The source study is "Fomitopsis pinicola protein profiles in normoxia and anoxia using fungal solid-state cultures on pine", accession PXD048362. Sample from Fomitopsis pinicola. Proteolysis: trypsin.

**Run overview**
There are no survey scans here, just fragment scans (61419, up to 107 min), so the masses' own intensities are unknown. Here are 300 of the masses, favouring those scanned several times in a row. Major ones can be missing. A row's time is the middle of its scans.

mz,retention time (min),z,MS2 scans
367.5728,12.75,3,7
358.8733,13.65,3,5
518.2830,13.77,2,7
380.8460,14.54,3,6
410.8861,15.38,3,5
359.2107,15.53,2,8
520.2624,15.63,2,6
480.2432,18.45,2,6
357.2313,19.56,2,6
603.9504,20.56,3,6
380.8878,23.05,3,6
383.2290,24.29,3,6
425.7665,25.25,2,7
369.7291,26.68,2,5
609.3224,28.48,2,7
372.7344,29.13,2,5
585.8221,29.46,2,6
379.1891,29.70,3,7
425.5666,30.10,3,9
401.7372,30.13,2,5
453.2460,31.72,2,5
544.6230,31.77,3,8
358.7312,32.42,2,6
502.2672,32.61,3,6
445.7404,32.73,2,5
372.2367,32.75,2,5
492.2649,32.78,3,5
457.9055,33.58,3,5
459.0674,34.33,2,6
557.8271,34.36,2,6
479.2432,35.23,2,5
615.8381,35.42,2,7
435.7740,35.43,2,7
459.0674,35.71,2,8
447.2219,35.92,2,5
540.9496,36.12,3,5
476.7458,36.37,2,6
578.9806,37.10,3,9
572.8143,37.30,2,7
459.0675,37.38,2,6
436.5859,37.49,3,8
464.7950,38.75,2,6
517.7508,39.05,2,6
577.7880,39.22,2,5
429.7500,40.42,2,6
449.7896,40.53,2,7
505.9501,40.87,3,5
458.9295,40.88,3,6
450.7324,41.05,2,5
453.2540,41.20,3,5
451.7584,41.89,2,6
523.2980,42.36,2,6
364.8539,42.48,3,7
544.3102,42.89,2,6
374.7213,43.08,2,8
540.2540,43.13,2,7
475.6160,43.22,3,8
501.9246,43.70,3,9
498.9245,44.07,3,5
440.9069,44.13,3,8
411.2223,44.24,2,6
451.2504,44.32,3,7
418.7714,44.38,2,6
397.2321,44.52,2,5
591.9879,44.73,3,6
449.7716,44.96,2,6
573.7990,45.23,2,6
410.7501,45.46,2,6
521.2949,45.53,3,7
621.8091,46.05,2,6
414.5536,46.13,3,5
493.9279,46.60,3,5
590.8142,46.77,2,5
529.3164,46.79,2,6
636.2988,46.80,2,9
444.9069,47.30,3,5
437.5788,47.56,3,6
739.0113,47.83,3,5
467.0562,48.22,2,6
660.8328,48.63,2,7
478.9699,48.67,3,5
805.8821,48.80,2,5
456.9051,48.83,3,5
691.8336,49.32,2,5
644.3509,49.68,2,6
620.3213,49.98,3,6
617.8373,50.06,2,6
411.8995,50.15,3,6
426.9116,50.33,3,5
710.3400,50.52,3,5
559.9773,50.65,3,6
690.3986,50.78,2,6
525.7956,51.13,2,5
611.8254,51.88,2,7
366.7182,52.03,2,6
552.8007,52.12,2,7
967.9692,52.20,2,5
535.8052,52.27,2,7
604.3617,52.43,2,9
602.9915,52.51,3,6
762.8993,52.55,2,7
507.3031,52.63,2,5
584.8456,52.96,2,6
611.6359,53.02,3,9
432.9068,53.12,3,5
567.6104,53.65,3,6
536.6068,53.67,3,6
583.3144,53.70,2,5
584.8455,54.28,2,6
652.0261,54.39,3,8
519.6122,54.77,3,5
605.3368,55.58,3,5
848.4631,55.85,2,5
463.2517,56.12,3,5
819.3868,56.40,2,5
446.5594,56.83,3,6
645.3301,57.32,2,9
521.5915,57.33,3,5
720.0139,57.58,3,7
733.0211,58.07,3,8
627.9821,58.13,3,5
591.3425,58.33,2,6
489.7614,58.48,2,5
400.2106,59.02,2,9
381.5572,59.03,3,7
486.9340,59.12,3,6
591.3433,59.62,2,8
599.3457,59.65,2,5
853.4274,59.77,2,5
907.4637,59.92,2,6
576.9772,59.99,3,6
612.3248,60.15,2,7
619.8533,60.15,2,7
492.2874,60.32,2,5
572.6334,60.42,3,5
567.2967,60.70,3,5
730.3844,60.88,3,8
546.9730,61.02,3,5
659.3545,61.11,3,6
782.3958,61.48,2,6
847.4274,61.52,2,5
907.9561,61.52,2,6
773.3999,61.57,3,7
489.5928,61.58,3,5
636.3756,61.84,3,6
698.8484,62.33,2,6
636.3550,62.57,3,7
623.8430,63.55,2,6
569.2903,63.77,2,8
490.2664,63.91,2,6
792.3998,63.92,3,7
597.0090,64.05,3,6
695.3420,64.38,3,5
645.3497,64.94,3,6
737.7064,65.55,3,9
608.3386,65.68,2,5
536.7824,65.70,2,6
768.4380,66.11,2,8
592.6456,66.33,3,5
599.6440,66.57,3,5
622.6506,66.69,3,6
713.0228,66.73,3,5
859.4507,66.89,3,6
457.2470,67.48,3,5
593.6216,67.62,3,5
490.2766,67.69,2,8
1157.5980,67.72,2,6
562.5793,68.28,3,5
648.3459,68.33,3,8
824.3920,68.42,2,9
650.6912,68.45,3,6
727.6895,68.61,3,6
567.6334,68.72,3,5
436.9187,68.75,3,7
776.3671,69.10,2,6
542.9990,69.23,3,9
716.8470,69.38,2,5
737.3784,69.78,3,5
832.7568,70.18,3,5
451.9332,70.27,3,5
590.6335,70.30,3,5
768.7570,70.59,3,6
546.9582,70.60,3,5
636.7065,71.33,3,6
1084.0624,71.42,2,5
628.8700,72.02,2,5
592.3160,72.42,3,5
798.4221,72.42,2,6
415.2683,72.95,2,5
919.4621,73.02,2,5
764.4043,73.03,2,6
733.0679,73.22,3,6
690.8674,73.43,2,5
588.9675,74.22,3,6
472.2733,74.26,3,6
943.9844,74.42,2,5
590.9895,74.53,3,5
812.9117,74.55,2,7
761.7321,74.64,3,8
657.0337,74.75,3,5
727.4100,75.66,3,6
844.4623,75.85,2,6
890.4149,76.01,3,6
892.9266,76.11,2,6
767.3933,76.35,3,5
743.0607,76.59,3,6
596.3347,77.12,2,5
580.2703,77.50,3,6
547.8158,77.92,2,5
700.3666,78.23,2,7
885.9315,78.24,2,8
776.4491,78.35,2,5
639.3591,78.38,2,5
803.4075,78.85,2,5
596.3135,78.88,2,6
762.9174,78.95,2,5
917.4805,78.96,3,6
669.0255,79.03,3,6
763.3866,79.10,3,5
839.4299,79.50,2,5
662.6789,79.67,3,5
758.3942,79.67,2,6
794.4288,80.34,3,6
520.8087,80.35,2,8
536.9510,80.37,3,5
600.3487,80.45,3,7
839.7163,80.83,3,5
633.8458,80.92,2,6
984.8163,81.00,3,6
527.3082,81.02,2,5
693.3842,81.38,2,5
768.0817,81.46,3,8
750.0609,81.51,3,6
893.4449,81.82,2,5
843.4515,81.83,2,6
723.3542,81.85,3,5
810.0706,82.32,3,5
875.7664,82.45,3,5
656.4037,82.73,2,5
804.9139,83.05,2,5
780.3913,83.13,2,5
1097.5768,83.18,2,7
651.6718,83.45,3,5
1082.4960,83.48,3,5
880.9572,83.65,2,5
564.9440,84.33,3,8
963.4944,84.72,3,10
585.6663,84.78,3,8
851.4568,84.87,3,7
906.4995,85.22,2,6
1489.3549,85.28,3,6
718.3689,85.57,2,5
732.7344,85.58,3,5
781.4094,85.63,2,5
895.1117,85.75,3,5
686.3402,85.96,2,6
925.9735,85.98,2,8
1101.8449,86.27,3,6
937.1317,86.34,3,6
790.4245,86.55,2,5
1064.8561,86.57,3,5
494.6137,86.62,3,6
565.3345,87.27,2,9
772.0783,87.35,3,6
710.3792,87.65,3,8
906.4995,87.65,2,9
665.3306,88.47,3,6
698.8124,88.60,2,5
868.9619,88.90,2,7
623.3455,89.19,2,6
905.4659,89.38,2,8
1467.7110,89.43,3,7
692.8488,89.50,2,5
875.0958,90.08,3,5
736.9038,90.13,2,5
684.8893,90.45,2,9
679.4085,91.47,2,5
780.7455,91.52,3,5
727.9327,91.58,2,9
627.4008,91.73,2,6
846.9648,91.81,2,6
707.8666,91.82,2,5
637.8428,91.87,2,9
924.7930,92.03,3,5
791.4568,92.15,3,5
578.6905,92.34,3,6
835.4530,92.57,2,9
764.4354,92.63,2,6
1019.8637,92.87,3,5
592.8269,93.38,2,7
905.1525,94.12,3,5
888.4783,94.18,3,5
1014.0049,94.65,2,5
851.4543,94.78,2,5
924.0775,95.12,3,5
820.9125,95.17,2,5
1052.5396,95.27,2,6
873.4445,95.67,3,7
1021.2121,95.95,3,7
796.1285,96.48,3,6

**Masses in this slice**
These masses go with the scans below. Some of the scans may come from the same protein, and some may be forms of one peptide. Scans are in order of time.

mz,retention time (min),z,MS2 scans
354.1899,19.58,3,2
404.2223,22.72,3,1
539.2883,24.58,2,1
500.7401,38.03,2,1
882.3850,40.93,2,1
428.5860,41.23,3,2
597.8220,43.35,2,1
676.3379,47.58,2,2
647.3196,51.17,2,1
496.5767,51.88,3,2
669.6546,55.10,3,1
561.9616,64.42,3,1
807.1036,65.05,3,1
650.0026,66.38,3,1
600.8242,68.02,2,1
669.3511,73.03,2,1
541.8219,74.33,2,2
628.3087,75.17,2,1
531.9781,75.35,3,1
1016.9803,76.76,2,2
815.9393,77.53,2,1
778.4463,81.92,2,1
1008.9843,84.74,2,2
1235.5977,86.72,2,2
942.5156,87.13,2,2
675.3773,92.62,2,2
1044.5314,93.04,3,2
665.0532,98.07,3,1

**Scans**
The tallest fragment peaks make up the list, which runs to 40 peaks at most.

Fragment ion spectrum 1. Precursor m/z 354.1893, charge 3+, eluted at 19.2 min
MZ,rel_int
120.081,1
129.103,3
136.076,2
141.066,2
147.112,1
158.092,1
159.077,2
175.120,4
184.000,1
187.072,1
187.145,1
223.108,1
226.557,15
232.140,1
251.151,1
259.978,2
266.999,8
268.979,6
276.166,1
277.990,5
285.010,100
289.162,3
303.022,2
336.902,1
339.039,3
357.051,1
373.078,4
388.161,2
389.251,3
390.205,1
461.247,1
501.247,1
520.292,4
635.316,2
Top candidate: SYHLVATGGR
Confidence in the match: probable
From: WD40 repeat-like protein (FOMPIDRAFT_1128548, S8F721, Fomitopsis schrenkii)
Fragment annotation: [(136.076, "imm. Y"), (158.092, "y1-NH3"), (175.120, "y1"), (223.108, "a2"), (232.140, "y2"), (289.162, "y3"), (388.161, "b3"), (390.205, "y4"), (461.247, "y5"), (501.247, "b4")]

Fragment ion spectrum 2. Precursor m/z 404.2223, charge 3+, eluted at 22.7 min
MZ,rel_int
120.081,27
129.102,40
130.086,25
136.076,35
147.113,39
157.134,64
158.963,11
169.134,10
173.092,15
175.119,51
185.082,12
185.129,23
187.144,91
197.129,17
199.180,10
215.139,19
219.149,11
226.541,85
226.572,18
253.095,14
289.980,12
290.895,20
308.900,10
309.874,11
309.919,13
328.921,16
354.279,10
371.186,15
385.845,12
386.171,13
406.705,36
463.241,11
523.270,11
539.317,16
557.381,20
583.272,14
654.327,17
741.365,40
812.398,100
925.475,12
Top candidate: LATIASDNHLR
Confidence in the match: secure
From: WD40 repeat-like protein (FOMPIDRAFT_1128548, S8F721, Fomitopsis schrenkii)
Fragment annotation: [(157.134, "a2"), (175.119, "y1"), (185.129, "b2"), (371.186, "y6^2"), (406.705, "y7^2"), (463.241, "y8^2"), (539.317, "b6-H2O"), (654.327, "y5"), (741.365, "y6"), (812.398, "y7"), (925.475, "y8")]

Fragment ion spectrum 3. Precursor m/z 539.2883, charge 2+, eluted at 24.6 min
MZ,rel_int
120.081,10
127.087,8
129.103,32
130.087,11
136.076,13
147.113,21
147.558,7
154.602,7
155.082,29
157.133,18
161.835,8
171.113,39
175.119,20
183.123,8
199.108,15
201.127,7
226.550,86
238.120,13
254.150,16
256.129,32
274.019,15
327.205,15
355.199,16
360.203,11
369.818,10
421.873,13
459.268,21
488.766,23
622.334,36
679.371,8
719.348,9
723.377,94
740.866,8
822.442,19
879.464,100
Top candidate: TPGVTYVQGR
Confidence in the match: secure
From: Uncharacterized protein (FOMPIDRAFT_1116789, S8FY17, Fomitopsis schrenkii)
Fragment annotation: [(127.087, "PG-CO internal"), (136.076, "imm. Y"), (155.082, "PG internal"), (171.113, "a2"), (175.119, "y1"), (199.108, "b2"), (238.120, "b3-H2O"), (254.150, "PGV internal"), (256.129, "b3"), (327.205, "a4"), (355.199, "b4"), (360.203, "y3"), (459.268, "y4"), (488.766, "y9^2"), (622.334, "y5"), (723.377, "y6"), (822.442, "y7"), (879.464, "y8")]

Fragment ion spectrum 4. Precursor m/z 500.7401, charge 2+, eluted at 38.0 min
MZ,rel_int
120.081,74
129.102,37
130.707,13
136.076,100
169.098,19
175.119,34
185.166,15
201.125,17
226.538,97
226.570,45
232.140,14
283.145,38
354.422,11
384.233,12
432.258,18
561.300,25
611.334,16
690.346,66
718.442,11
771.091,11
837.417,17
Top candidate: YFEESLGR
Confidence in the match: secure
From: N-acetyltransferase domain-containing protein (FOMPIDRAFT_1164163, S8E7F2, Fomitopsis schrenkii)
Fragment annotation: [(120.081, "imm. F"), (136.076, "imm. Y"), (175.119, "y1"), (201.125, "SL internal"), (232.140, "y2"), (283.145, "a2"), (432.258, "y4"), (561.300, "y5"), (690.346, "y6"), (837.417, "y7")]

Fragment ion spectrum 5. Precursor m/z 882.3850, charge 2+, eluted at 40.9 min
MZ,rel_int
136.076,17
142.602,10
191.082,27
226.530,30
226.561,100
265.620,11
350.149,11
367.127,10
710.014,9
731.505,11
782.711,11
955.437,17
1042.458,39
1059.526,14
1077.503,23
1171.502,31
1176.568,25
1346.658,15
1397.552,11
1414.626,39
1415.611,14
Top candidate: YWGSVESGNYSGTNSR
Confidence in the match: probable
From: NAD-binding protein (FOMPIDRAFT_78996, S8DTM9, Fomitopsis schrenkii)
Fragment annotation: [(136.076, "imm. Y"), (350.149, "b2"), (1042.458, "y10"), (1171.502, "y11"), (1414.626, "y14")]

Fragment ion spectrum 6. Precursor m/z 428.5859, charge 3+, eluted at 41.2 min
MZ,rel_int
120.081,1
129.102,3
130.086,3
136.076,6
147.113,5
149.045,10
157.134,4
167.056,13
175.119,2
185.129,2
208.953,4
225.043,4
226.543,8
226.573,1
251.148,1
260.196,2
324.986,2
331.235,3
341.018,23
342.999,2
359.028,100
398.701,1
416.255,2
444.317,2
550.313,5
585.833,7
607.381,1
Top candidate: LAAIRDVEAGIR
Confidence in the match: favoured
From: Uncharacterized protein (FOMPIDRAFT_1116789, S8FY17, Fomitopsis schrenkii), if the peptide is right
Fragment annotation: [(157.134, "a2"), (175.119, "y1"), (185.129, "b2"), (416.255, "y4"), (550.313, "y10^2"), (585.833, "y11^2")]

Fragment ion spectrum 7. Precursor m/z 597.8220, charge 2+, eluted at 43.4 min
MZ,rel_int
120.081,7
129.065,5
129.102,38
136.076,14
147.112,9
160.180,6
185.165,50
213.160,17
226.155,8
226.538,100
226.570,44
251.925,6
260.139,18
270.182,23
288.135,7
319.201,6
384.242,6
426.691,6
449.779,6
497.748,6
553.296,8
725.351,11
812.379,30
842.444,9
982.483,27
Top candidate: LVGLSGDYAATK
Confidence in the match: secure
From: Thioredoxin domain-containing protein (FOMPIDRAFT_1133249, S8DNN9, Fomitopsis schrenkii)
Fragment annotation: [(129.102, "y1-H2O"), (136.076, "imm. Y"), (147.112, "y1"), (185.165, "a2"), (213.160, "b2"), (270.182, "b3"), (319.201, "y3"), (553.296, "y5"), (725.351, "y7"), (812.379, "y8"), (982.483, "y10")]

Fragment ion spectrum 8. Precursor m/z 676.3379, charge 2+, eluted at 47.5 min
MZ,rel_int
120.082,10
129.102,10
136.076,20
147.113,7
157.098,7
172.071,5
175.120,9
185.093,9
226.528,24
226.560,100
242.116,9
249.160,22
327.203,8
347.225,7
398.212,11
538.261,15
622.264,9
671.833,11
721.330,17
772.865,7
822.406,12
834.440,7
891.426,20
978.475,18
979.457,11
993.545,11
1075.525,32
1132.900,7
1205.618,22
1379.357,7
Top candidate: YLPSGIVEC[Carbamidomethyl]TGR
Confidence in the match: secure
From: Alpha-aminoadipate reductase (FOMPIDRAFT_1038849, S8F684, Fomitopsis schrenkii)
Fragment annotation: [(136.076, "imm. Y"), (175.120, "y1"), (242.116, "PSG internal"), (249.160, "a2"), (538.261, "y10^2"), (622.264, "y5"), (721.330, "y6"), (891.426, "y8"), (978.475, "y9"), (1075.525, "y10")]

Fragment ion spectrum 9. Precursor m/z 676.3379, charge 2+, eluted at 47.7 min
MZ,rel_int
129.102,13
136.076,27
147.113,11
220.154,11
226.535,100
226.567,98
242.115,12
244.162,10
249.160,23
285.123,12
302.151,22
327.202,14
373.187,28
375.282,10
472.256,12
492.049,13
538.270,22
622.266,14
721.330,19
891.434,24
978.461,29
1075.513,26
Same precursor as scan 8 and at about the same time. Shared peaks include that scan's y5, y6, y8, y9, y10 and y10^2.
Top candidate: YLPSGIVEC[Carbamidomethyl]TGR
Confidence in the match: probable
From: Alpha-aminoadipate reductase (FOMPIDRAFT_1038849, S8F684, Fomitopsis schrenkii)
Fragment annotation: [(136.076, "imm. Y"), (242.115, "PSG internal"), (249.160, "a2"), (538.270, "y10^2"), (622.266, "y5"), (721.330, "y6"), (891.434, "y8"), (978.461, "y9"), (1075.513, "y10")]

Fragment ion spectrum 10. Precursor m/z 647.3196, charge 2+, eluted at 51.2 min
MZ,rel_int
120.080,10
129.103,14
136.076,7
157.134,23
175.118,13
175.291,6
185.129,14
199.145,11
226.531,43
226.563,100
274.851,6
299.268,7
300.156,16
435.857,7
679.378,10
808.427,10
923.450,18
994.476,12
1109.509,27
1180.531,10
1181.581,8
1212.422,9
Top candidate: LADADEYELVR
Confidence in the match: secure
From: Vacuolar protein sorting-associated protein 45 (FOMPIDRAFT_1129308, S8FF99, Fomitopsis schrenkii)
Fragment annotation: [(136.076, "imm. Y"), (157.134, "a2"), (175.118, "y1"), (185.129, "b2"), (300.156, "b3"), (679.378, "y5"), (808.427, "y6"), (923.450, "y7"), (994.476, "y8"), (1109.509, "y9"), (1180.531, "y10")]

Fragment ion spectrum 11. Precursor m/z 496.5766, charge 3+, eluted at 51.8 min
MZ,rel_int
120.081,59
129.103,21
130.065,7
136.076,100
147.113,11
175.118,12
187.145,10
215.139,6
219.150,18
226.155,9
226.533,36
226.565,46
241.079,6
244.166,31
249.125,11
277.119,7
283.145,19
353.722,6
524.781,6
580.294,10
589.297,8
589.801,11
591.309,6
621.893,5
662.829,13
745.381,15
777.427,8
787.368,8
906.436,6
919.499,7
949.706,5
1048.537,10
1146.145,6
Top candidate: YFEESLGRDFPK
Confidence in the match: secure
From: N-acetyltransferase domain-containing protein (FOMPIDRAFT_1164163, S8E7F2, Fomitopsis schrenkii)
Fragment annotation: [(120.081, "imm. F"), (129.103, "y1-H2O"), (136.076, "imm. Y"), (147.113, "y1"), (226.155, "y2-H2O"), (244.166, "y2"), (249.125, "FE-CO internal"), (277.119, "FE internal"), (283.145, "a2"), (580.294, "y10-H2O^2"), (589.297, "y10^2"), (589.801, "y10^2+i"), (662.829, "y11^2"), (919.499, "y8"), (1048.537, "y9")]

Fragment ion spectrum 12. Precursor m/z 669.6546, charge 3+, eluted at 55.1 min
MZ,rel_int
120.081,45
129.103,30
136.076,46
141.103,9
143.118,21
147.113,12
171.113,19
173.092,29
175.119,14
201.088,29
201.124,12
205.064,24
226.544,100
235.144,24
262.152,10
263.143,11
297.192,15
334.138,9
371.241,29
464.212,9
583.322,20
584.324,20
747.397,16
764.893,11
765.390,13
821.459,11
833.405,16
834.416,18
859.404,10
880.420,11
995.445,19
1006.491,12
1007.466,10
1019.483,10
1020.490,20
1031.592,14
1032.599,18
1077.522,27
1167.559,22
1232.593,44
Top candidate: AEYDPAKPC[Carbamidomethyl]VEAVLDSSR
Confidence in the match: probable
From: NECAP PHear domain-containing protein (FOMPIDRAFT_1024413, S8FL39, Fomitopsis schrenkii)
Fragment annotation: [(136.076, "imm. Y"), (173.092, "a2"), (175.119, "y1"), (201.088, "b2"), (262.152, "y2"), (297.192, "PAK internal"), (464.212, "y4"), (747.397, "y7"), (764.893, "y14^2"), (765.390, "y14^2+i"), (1232.593, "y11")]

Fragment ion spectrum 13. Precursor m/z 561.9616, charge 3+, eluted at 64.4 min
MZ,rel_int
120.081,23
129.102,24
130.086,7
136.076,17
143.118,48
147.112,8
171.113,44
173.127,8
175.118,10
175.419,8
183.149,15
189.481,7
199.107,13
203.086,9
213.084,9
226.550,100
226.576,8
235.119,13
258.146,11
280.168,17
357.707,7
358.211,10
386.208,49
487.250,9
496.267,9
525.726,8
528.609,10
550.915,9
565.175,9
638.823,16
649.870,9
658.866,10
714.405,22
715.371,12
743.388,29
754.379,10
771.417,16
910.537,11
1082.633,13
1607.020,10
Top candidate: TPPLFEIDPDEVRR
Confidence in the match: probable
From: Protein kinase domain-containing protein (FOMPIDRAFT_1166648, S8E1Q0, Fomitopsis schrenkii)
Fragment annotation: [(120.081, "imm. F"), (171.113, "a2"), (175.118, "y1"), (199.107, "b2"), (280.168, "y4^2"), (358.211, "PLF internal"), (386.208, "y6^2"), (743.388, "y12^2"), (754.379, "y6-NH3")]

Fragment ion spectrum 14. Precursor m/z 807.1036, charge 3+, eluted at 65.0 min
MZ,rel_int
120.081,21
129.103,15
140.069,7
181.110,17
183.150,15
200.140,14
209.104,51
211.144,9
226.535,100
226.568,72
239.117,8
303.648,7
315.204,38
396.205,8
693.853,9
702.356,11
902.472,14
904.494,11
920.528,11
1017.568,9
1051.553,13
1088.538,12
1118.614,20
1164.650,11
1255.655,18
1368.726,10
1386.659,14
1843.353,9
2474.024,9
Top candidate: HATVGDLPIFIHTSGTGVISTPAK
Confidence in the match: probable
From: NAD-binding protein (FOMPIDRAFT_78996, S8DTM9, Fomitopsis schrenkii)
Fragment annotation: [(120.081, "imm. F"), (129.103, "y1-H2O"), (181.110, "a2"), (183.150, "LP-CO internal"), (200.140, "y2-H2O"), (209.104, "b2"), (211.144, "LP internal"), (315.204, "y3"), (396.205, "b8^2"), (902.472, "b18^2"), (904.494, "b9"), (1017.568, "y11"), (1051.553, "b10"), (1118.614, "y12"), (1164.650, "b11"), (1255.655, "y13"), (1368.726, "y14")]

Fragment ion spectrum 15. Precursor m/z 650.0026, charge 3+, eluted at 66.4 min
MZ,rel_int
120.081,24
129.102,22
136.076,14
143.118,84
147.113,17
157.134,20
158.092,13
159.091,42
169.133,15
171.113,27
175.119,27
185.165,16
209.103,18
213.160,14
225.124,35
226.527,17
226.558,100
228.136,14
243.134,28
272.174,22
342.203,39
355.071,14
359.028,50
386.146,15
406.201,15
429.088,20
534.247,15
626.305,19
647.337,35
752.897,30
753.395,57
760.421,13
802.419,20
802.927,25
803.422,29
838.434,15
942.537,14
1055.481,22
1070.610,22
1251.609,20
Top candidate: NAWIVLPVTGETEHEPR
Confidence in the match: probable
From: Uncharacterized protein (FOMPIDRAFT_1116789, S8FY17, Fomitopsis schrenkii)
Fragment annotation: [(158.092, "a2"), (159.091, "imm. W"), (175.119, "y1"), (272.174, "y2"), (626.305, "y11^2"), (1055.481, "y9"), (1251.609, "y11")]

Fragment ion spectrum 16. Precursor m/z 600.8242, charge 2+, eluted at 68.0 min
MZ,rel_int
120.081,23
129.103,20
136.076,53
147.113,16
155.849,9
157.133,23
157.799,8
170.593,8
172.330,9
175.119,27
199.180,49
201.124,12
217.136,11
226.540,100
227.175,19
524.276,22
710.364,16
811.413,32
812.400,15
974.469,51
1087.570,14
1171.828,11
Top candidate: ILYTWYVSR
Confidence in the match: secure
From: Uncharacterized protein (FOMPIDRAFT_1116789, S8FY17, Fomitopsis schrenkii)
Fragment annotation: [(136.076, "imm. Y"), (175.119, "y1"), (199.180, "a2"), (227.175, "b2"), (524.276, "y4"), (710.364, "y5"), (811.413, "y6"), (974.469, "y7"), (1087.570, "y8")]

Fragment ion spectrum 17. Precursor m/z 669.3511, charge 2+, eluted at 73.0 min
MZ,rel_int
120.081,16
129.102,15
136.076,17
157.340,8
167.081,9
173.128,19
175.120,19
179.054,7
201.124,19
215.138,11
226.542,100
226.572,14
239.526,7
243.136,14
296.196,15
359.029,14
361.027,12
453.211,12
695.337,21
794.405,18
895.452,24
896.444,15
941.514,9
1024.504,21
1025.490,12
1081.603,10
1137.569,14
Top candidate: VTLETVLEYDR
Confidence in the match: secure
From: Uncharacterized protein (FOMPIDRAFT_1116789, S8FY17, Fomitopsis schrenkii)
Fragment annotation: [(136.076, "imm. Y"), (173.128, "a2"), (175.120, "y1"), (201.124, "b2"), (215.138, "TL internal"), (243.136, "LE internal"), (296.196, "b3-H2O"), (453.211, "y3"), (695.337, "y5"), (794.405, "y6"), (895.452, "y7"), (1024.504, "y8"), (1137.569, "y9")]

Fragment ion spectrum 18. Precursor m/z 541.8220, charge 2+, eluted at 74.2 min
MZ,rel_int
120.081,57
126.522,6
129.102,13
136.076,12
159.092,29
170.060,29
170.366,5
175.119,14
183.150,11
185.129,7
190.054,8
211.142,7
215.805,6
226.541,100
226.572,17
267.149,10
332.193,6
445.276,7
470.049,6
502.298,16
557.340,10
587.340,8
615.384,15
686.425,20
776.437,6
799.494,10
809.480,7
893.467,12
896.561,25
Top candidate: WPLAIGLGGAK
Confidence in the match: secure
From: Uncharacterized protein (FOMPIDRAFT_1116789, S8FY17, Fomitopsis schrenkii)
Fragment annotation: [(129.102, "y1-H2O"), (159.092, "imm. W"), (332.193, "y4"), (445.276, "y5"), (502.298, "y6"), (615.384, "y7"), (686.425, "y8"), (799.494, "y9"), (896.561, "y10")]

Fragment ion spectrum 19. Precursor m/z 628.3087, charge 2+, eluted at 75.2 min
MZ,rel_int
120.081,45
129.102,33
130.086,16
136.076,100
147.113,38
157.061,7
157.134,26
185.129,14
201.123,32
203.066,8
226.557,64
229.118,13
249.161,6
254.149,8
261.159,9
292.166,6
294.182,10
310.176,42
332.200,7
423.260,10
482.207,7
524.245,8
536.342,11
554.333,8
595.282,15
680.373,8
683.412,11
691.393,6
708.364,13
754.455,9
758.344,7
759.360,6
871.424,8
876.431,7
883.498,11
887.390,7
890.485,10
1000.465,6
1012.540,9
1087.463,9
Top candidate: unknown
Part of the spectrum fits: IATDHGLYEEAFLIYK, charge 3, m/z 628.32; its peaks: y1 147.113, b2 185.129, y2 310.176, y3 423.260, y4 536.342, b6 595.282, y5 683.412, b7 708.364, y7 883.498, y8 1012.540

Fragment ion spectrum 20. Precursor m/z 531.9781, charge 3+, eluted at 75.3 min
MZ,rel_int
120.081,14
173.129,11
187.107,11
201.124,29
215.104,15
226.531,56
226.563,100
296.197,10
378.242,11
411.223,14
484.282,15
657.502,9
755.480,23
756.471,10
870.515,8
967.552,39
Top candidate: VDLSLVPDIRPELK
Confidence in the match: probable
From: Vacuolar protein sorting-associated protein 45 (FOMPIDRAFT_1129308, S8FF99, Fomitopsis schrenkii)
Fragment annotation: [(187.107, "a2"), (215.104, "b2"), (378.242, "y6^2"), (484.282, "y8^2"), (755.480, "y6"), (870.515, "y7"), (967.552, "y8")]

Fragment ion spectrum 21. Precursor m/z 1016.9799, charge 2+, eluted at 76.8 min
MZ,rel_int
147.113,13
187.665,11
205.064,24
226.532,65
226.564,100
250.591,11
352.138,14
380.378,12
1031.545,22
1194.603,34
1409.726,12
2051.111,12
Top candidate: GM[Oxidation]FASDTIYSDLNVDQIK
Confidence in the match: probable
From: NAD-binding protein (FOMPIDRAFT_78996, S8DTM9, Fomitopsis schrenkii)
Fragment annotation: [(147.113, "y1"), (205.064, "b2"), (352.138, "b3"), (1031.545, "y9"), (1194.603, "y10")]

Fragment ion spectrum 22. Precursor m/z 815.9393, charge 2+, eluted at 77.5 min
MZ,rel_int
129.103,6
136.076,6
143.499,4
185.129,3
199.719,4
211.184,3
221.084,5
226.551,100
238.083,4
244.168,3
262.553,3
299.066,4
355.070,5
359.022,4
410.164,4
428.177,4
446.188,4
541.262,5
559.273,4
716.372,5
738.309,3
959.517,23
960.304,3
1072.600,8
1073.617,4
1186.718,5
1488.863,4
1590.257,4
Top candidate: SADTALLPVATFEAPK
Confidence in the match: probable
From: Uncharacterized protein (FOMPIDRAFT_1116789, S8FY17, Fomitopsis schrenkii)
Fragment annotation: [(129.103, "y1-H2O"), (244.168, "y2"), (428.177, "b5-H2O"), (446.188, "b5"), (541.262, "b6-H2O"), (559.273, "b6"), (959.517, "y9"), (1072.600, "y10")]

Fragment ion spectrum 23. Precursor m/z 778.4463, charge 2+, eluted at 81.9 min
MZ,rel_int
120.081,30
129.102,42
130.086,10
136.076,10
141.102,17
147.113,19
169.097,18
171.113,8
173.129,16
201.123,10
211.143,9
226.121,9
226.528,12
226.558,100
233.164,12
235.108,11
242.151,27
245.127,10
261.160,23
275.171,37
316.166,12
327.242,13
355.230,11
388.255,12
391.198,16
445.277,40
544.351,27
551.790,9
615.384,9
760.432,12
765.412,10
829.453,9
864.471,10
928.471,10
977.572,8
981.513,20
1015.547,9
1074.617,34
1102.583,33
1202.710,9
Top candidate: VAALVPGDFALQLNK
Confidence in the match: secure
From: Uncharacterized protein (FOMPIDRAFT_1116789, S8FY17, Fomitopsis schrenkii)
Fragment annotation: [(120.081, "imm. F"), (129.102, "y1-H2O"), (130.086, "y1-NH3"), (147.113, "y1"), (171.113, "b2"), (242.151, "b3"), (261.160, "y2"), (355.230, "b4"), (551.790, "y10^2"), (615.384, "y5"), (1102.583, "y10")]

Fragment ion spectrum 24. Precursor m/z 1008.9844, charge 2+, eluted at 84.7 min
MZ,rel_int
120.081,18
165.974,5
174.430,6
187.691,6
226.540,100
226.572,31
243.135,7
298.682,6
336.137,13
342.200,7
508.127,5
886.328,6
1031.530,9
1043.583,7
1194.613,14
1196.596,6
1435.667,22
Top candidate: GMFASDTIYSDLNVDQIK
Confidence in the match: uncertain
From: NAD-binding protein (FOMPIDRAFT_78996, S8DTM9, Fomitopsis schrenkii), if the peptide is right
Fragment annotation: [(120.081, "imm. F"), (336.137, "b3"), (1031.530, "y9"), (1194.613, "y10")]

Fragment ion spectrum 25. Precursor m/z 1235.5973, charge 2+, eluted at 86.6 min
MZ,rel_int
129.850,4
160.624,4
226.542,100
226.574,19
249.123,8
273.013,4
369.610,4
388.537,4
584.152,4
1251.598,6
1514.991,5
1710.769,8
Top candidate: TFVELGLGGTDEPTTFTDEELAK
Confidence in the match: uncertain
From: NAD-binding protein (FOMPIDRAFT_78996, S8DTM9, Fomitopsis schrenkii), if the peptide is right
Fragment annotation: [(249.123, "b2"), (1251.598, "y11"), (1710.769, "y16")]

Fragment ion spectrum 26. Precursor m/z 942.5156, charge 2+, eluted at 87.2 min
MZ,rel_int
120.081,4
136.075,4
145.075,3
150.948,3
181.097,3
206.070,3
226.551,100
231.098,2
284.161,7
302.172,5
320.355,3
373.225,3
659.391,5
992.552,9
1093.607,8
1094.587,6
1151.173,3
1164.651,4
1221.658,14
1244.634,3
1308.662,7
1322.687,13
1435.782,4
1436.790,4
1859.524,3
Top candidate: TSIFITGATGYIGGSVLAR
Confidence in the match: probable
From: NAD-binding protein (FOMPIDRAFT_78996, S8DTM9, Fomitopsis schrenkii)
Fragment annotation: [(120.081, "imm. F"), (136.075, "imm. Y"), (284.161, "b3-H2O"), (302.172, "b3"), (659.391, "y7"), (992.552, "y10"), (1093.607, "y11"), (1164.651, "y12"), (1221.658, "y13"), (1322.687, "y14"), (1435.782, "y15"), (1436.790, "y15+i")]

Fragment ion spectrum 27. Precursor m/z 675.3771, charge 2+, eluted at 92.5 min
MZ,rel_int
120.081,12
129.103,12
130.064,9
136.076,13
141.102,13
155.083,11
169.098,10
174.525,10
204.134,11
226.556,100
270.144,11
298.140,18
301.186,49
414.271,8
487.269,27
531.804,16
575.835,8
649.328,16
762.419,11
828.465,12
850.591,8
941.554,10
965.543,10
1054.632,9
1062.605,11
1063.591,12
Top candidate: SSLPGFSFLLPGK
Confidence in the match: probable
From: Uncharacterized protein (FOMPIDRAFT_1116789, S8FY17, Fomitopsis schrenkii)
Fragment annotation: [(120.081, "imm. F"), (129.103, "y1-H2O"), (204.134, "y2"), (270.144, "b3-H2O"), (301.186, "y3"), (414.271, "y4"), (531.804, "y10^2"), (965.543, "y9"), (1062.605, "y10")]

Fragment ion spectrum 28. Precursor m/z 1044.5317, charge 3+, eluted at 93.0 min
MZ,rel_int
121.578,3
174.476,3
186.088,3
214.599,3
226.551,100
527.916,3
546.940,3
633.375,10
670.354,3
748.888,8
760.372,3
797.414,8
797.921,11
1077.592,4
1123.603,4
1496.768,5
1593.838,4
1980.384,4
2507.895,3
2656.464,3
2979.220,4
Top candidate: SGSGPEAHQIVAVASFPPPTDVPDIWTLSR
Confidence in the match: uncertain
From: Uncharacterized protein (FOMPIDRAFT_1116789, S8FY17, Fomitopsis schrenkii), if the peptide is right
Fragment annotation: [(748.888, "y13^2"), (797.414, "y14^2"), (797.921, "y14^2+i"), (1496.768, "y13"), (1593.838, "y14")]

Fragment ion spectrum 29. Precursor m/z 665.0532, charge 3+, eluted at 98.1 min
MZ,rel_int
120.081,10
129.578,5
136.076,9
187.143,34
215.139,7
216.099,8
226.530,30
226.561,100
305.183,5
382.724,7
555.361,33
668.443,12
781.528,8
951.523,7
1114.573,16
Top candidate: AAIGQATATLANELLPLGIR
Confidence in the match: uncertain
From: NAD-binding protein (FOMPIDRAFT_1031573, S8E4I5, Fomitopsis schrenkii), if the peptide is right
Fragment annotation: [(555.361, "y5"), (668.443, "y6"), (781.528, "y7"), (951.523, "b11-H2O")]

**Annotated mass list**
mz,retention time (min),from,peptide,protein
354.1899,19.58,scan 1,SYHLVATGGR,WD40 repeat-like protein (S8F721)
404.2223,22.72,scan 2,LATIASDNHLR,WD40 repeat-like protein (S8F721)
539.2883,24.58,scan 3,TPGVTYVQGR,Uncharacterized protein (S8FY17)
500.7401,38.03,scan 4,YFEESLGR,N-acetyltransferase domain-containing protein (S8E7F2)
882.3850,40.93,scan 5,YWGSVESGNYSGTNSR,NAD-binding protein (S8DTM9)
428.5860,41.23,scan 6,LAAIRDVEAGIR (uncertain),"Uncharacterized protein (S8FY17), if the peptide is right"
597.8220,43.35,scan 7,LVGLSGDYAATK,Thioredoxin domain-containing protein (S8DNN9)
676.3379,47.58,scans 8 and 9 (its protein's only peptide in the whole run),YLPSGIVEC[Carbamidomethyl]TGR,Alpha-aminoadipate reductase (S8F684) (rests on one peptide)
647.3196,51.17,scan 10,LADADEYELVR,Vacuolar protein sorting-associated protein 45 (S8FF99)
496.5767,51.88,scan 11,YFEESLGRDFPK,N-acetyltransferase domain-containing protein (S8E7F2)
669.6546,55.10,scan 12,AEYDPAKPC[Carbamidomethyl]VEAVLDSSR,NECAP PHear domain-containing protein (S8FL39)
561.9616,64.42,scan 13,TPPLFEIDPDEVRR,Protein kinase domain-containing protein (S8E1Q0)
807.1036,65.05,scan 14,HATVGDLPIFIHTSGTGVISTPAK,NAD-binding protein (S8DTM9)
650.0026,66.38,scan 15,NAWIVLPVTGETEHEPR,Uncharacterized protein (S8FY17)
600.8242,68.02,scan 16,ILYTWYVSR,Uncharacterized protein (S8FY17)
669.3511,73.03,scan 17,VTLETVLEYDR,Uncharacterized protein (S8FY17)
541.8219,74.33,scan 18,WPLAIGLGGAK,Uncharacterized protein (S8FY17)
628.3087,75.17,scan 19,unassigned,-
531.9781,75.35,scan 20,VDLSLVPDIRPELK,Vacuolar protein sorting-associated protein 45 (S8FF99)
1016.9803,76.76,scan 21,GM[Oxidation]FASDTIYSDLNVDQIK,NAD-binding protein (S8DTM9)
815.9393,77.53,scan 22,SADTALLPVATFEAPK,Uncharacterized protein (S8FY17)
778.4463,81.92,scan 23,VAALVPGDFALQLNK,Uncharacterized protein (S8FY17)
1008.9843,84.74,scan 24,GMFASDTIYSDLNVDQIK (uncertain),"NAD-binding protein (S8DTM9), if the peptide is right"
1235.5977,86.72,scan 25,TFVELGLGGTDEPTTFTDEELAK (uncertain),"NAD-binding protein (S8DTM9), if the peptide is right"
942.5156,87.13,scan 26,TSIFITGATGYIGGSVLAR,NAD-binding protein (S8DTM9)
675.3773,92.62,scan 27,SSLPGFSFLLPGK,Uncharacterized protein (S8FY17)
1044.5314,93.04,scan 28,SGSGPEAHQIVAVASFPPPTDVPDIWTLSR (uncertain),"Uncharacterized protein (S8FY17), if the peptide is right"
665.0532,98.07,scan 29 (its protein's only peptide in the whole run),AAIGQATATLANELLPLGIR (uncertain),"NAD-binding protein (S8E4I5), if the peptide is right (rests on one peptide)"

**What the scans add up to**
- Scans 1 and 2: 2 peptides of WD40 repeat-like protein (FOMPIDRAFT_1128548, S8F721, Fomitopsis schrenkii). These scans cover residues 145-155 and 320-329 of its 431 residues.
- Scans 3, 15, 16, 17, 18, 22, 23 and 27: 8 peptides of Uncharacterized protein (FOMPIDRAFT_1116789, S8FY17, Fomitopsis schrenkii). These scans cover residues 201-213, 330-345, 517-527, 538-552, 848-857, 1030-1038, 1090-1106 and 1261-1271 of its 1380 residues. Scans 6 and 28 may belong here too.
- Scans 4 and 11: 2 peptides of N-acetyltransferase domain-containing protein (FOMPIDRAFT_1164163, S8E7F2, Fomitopsis schrenkii). These scans cover residues 98-109 of its 205 residues.
- Scans 5, 14, 21 and 26: 4 peptides of NAD-binding protein (FOMPIDRAFT_78996, S8DTM9, Fomitopsis schrenkii). These scans cover residues 6-24, 100-141 and 295-310 of its 356 residues. Scans 24 and 25 may belong here too.
- Scans 10 and 20: 2 peptides of Vacuolar protein sorting-associated protein 45 (FOMPIDRAFT_1129308, S8FF99, Fomitopsis schrenkii). These scans cover residues 109-119 and 253-266 of its 645 residues.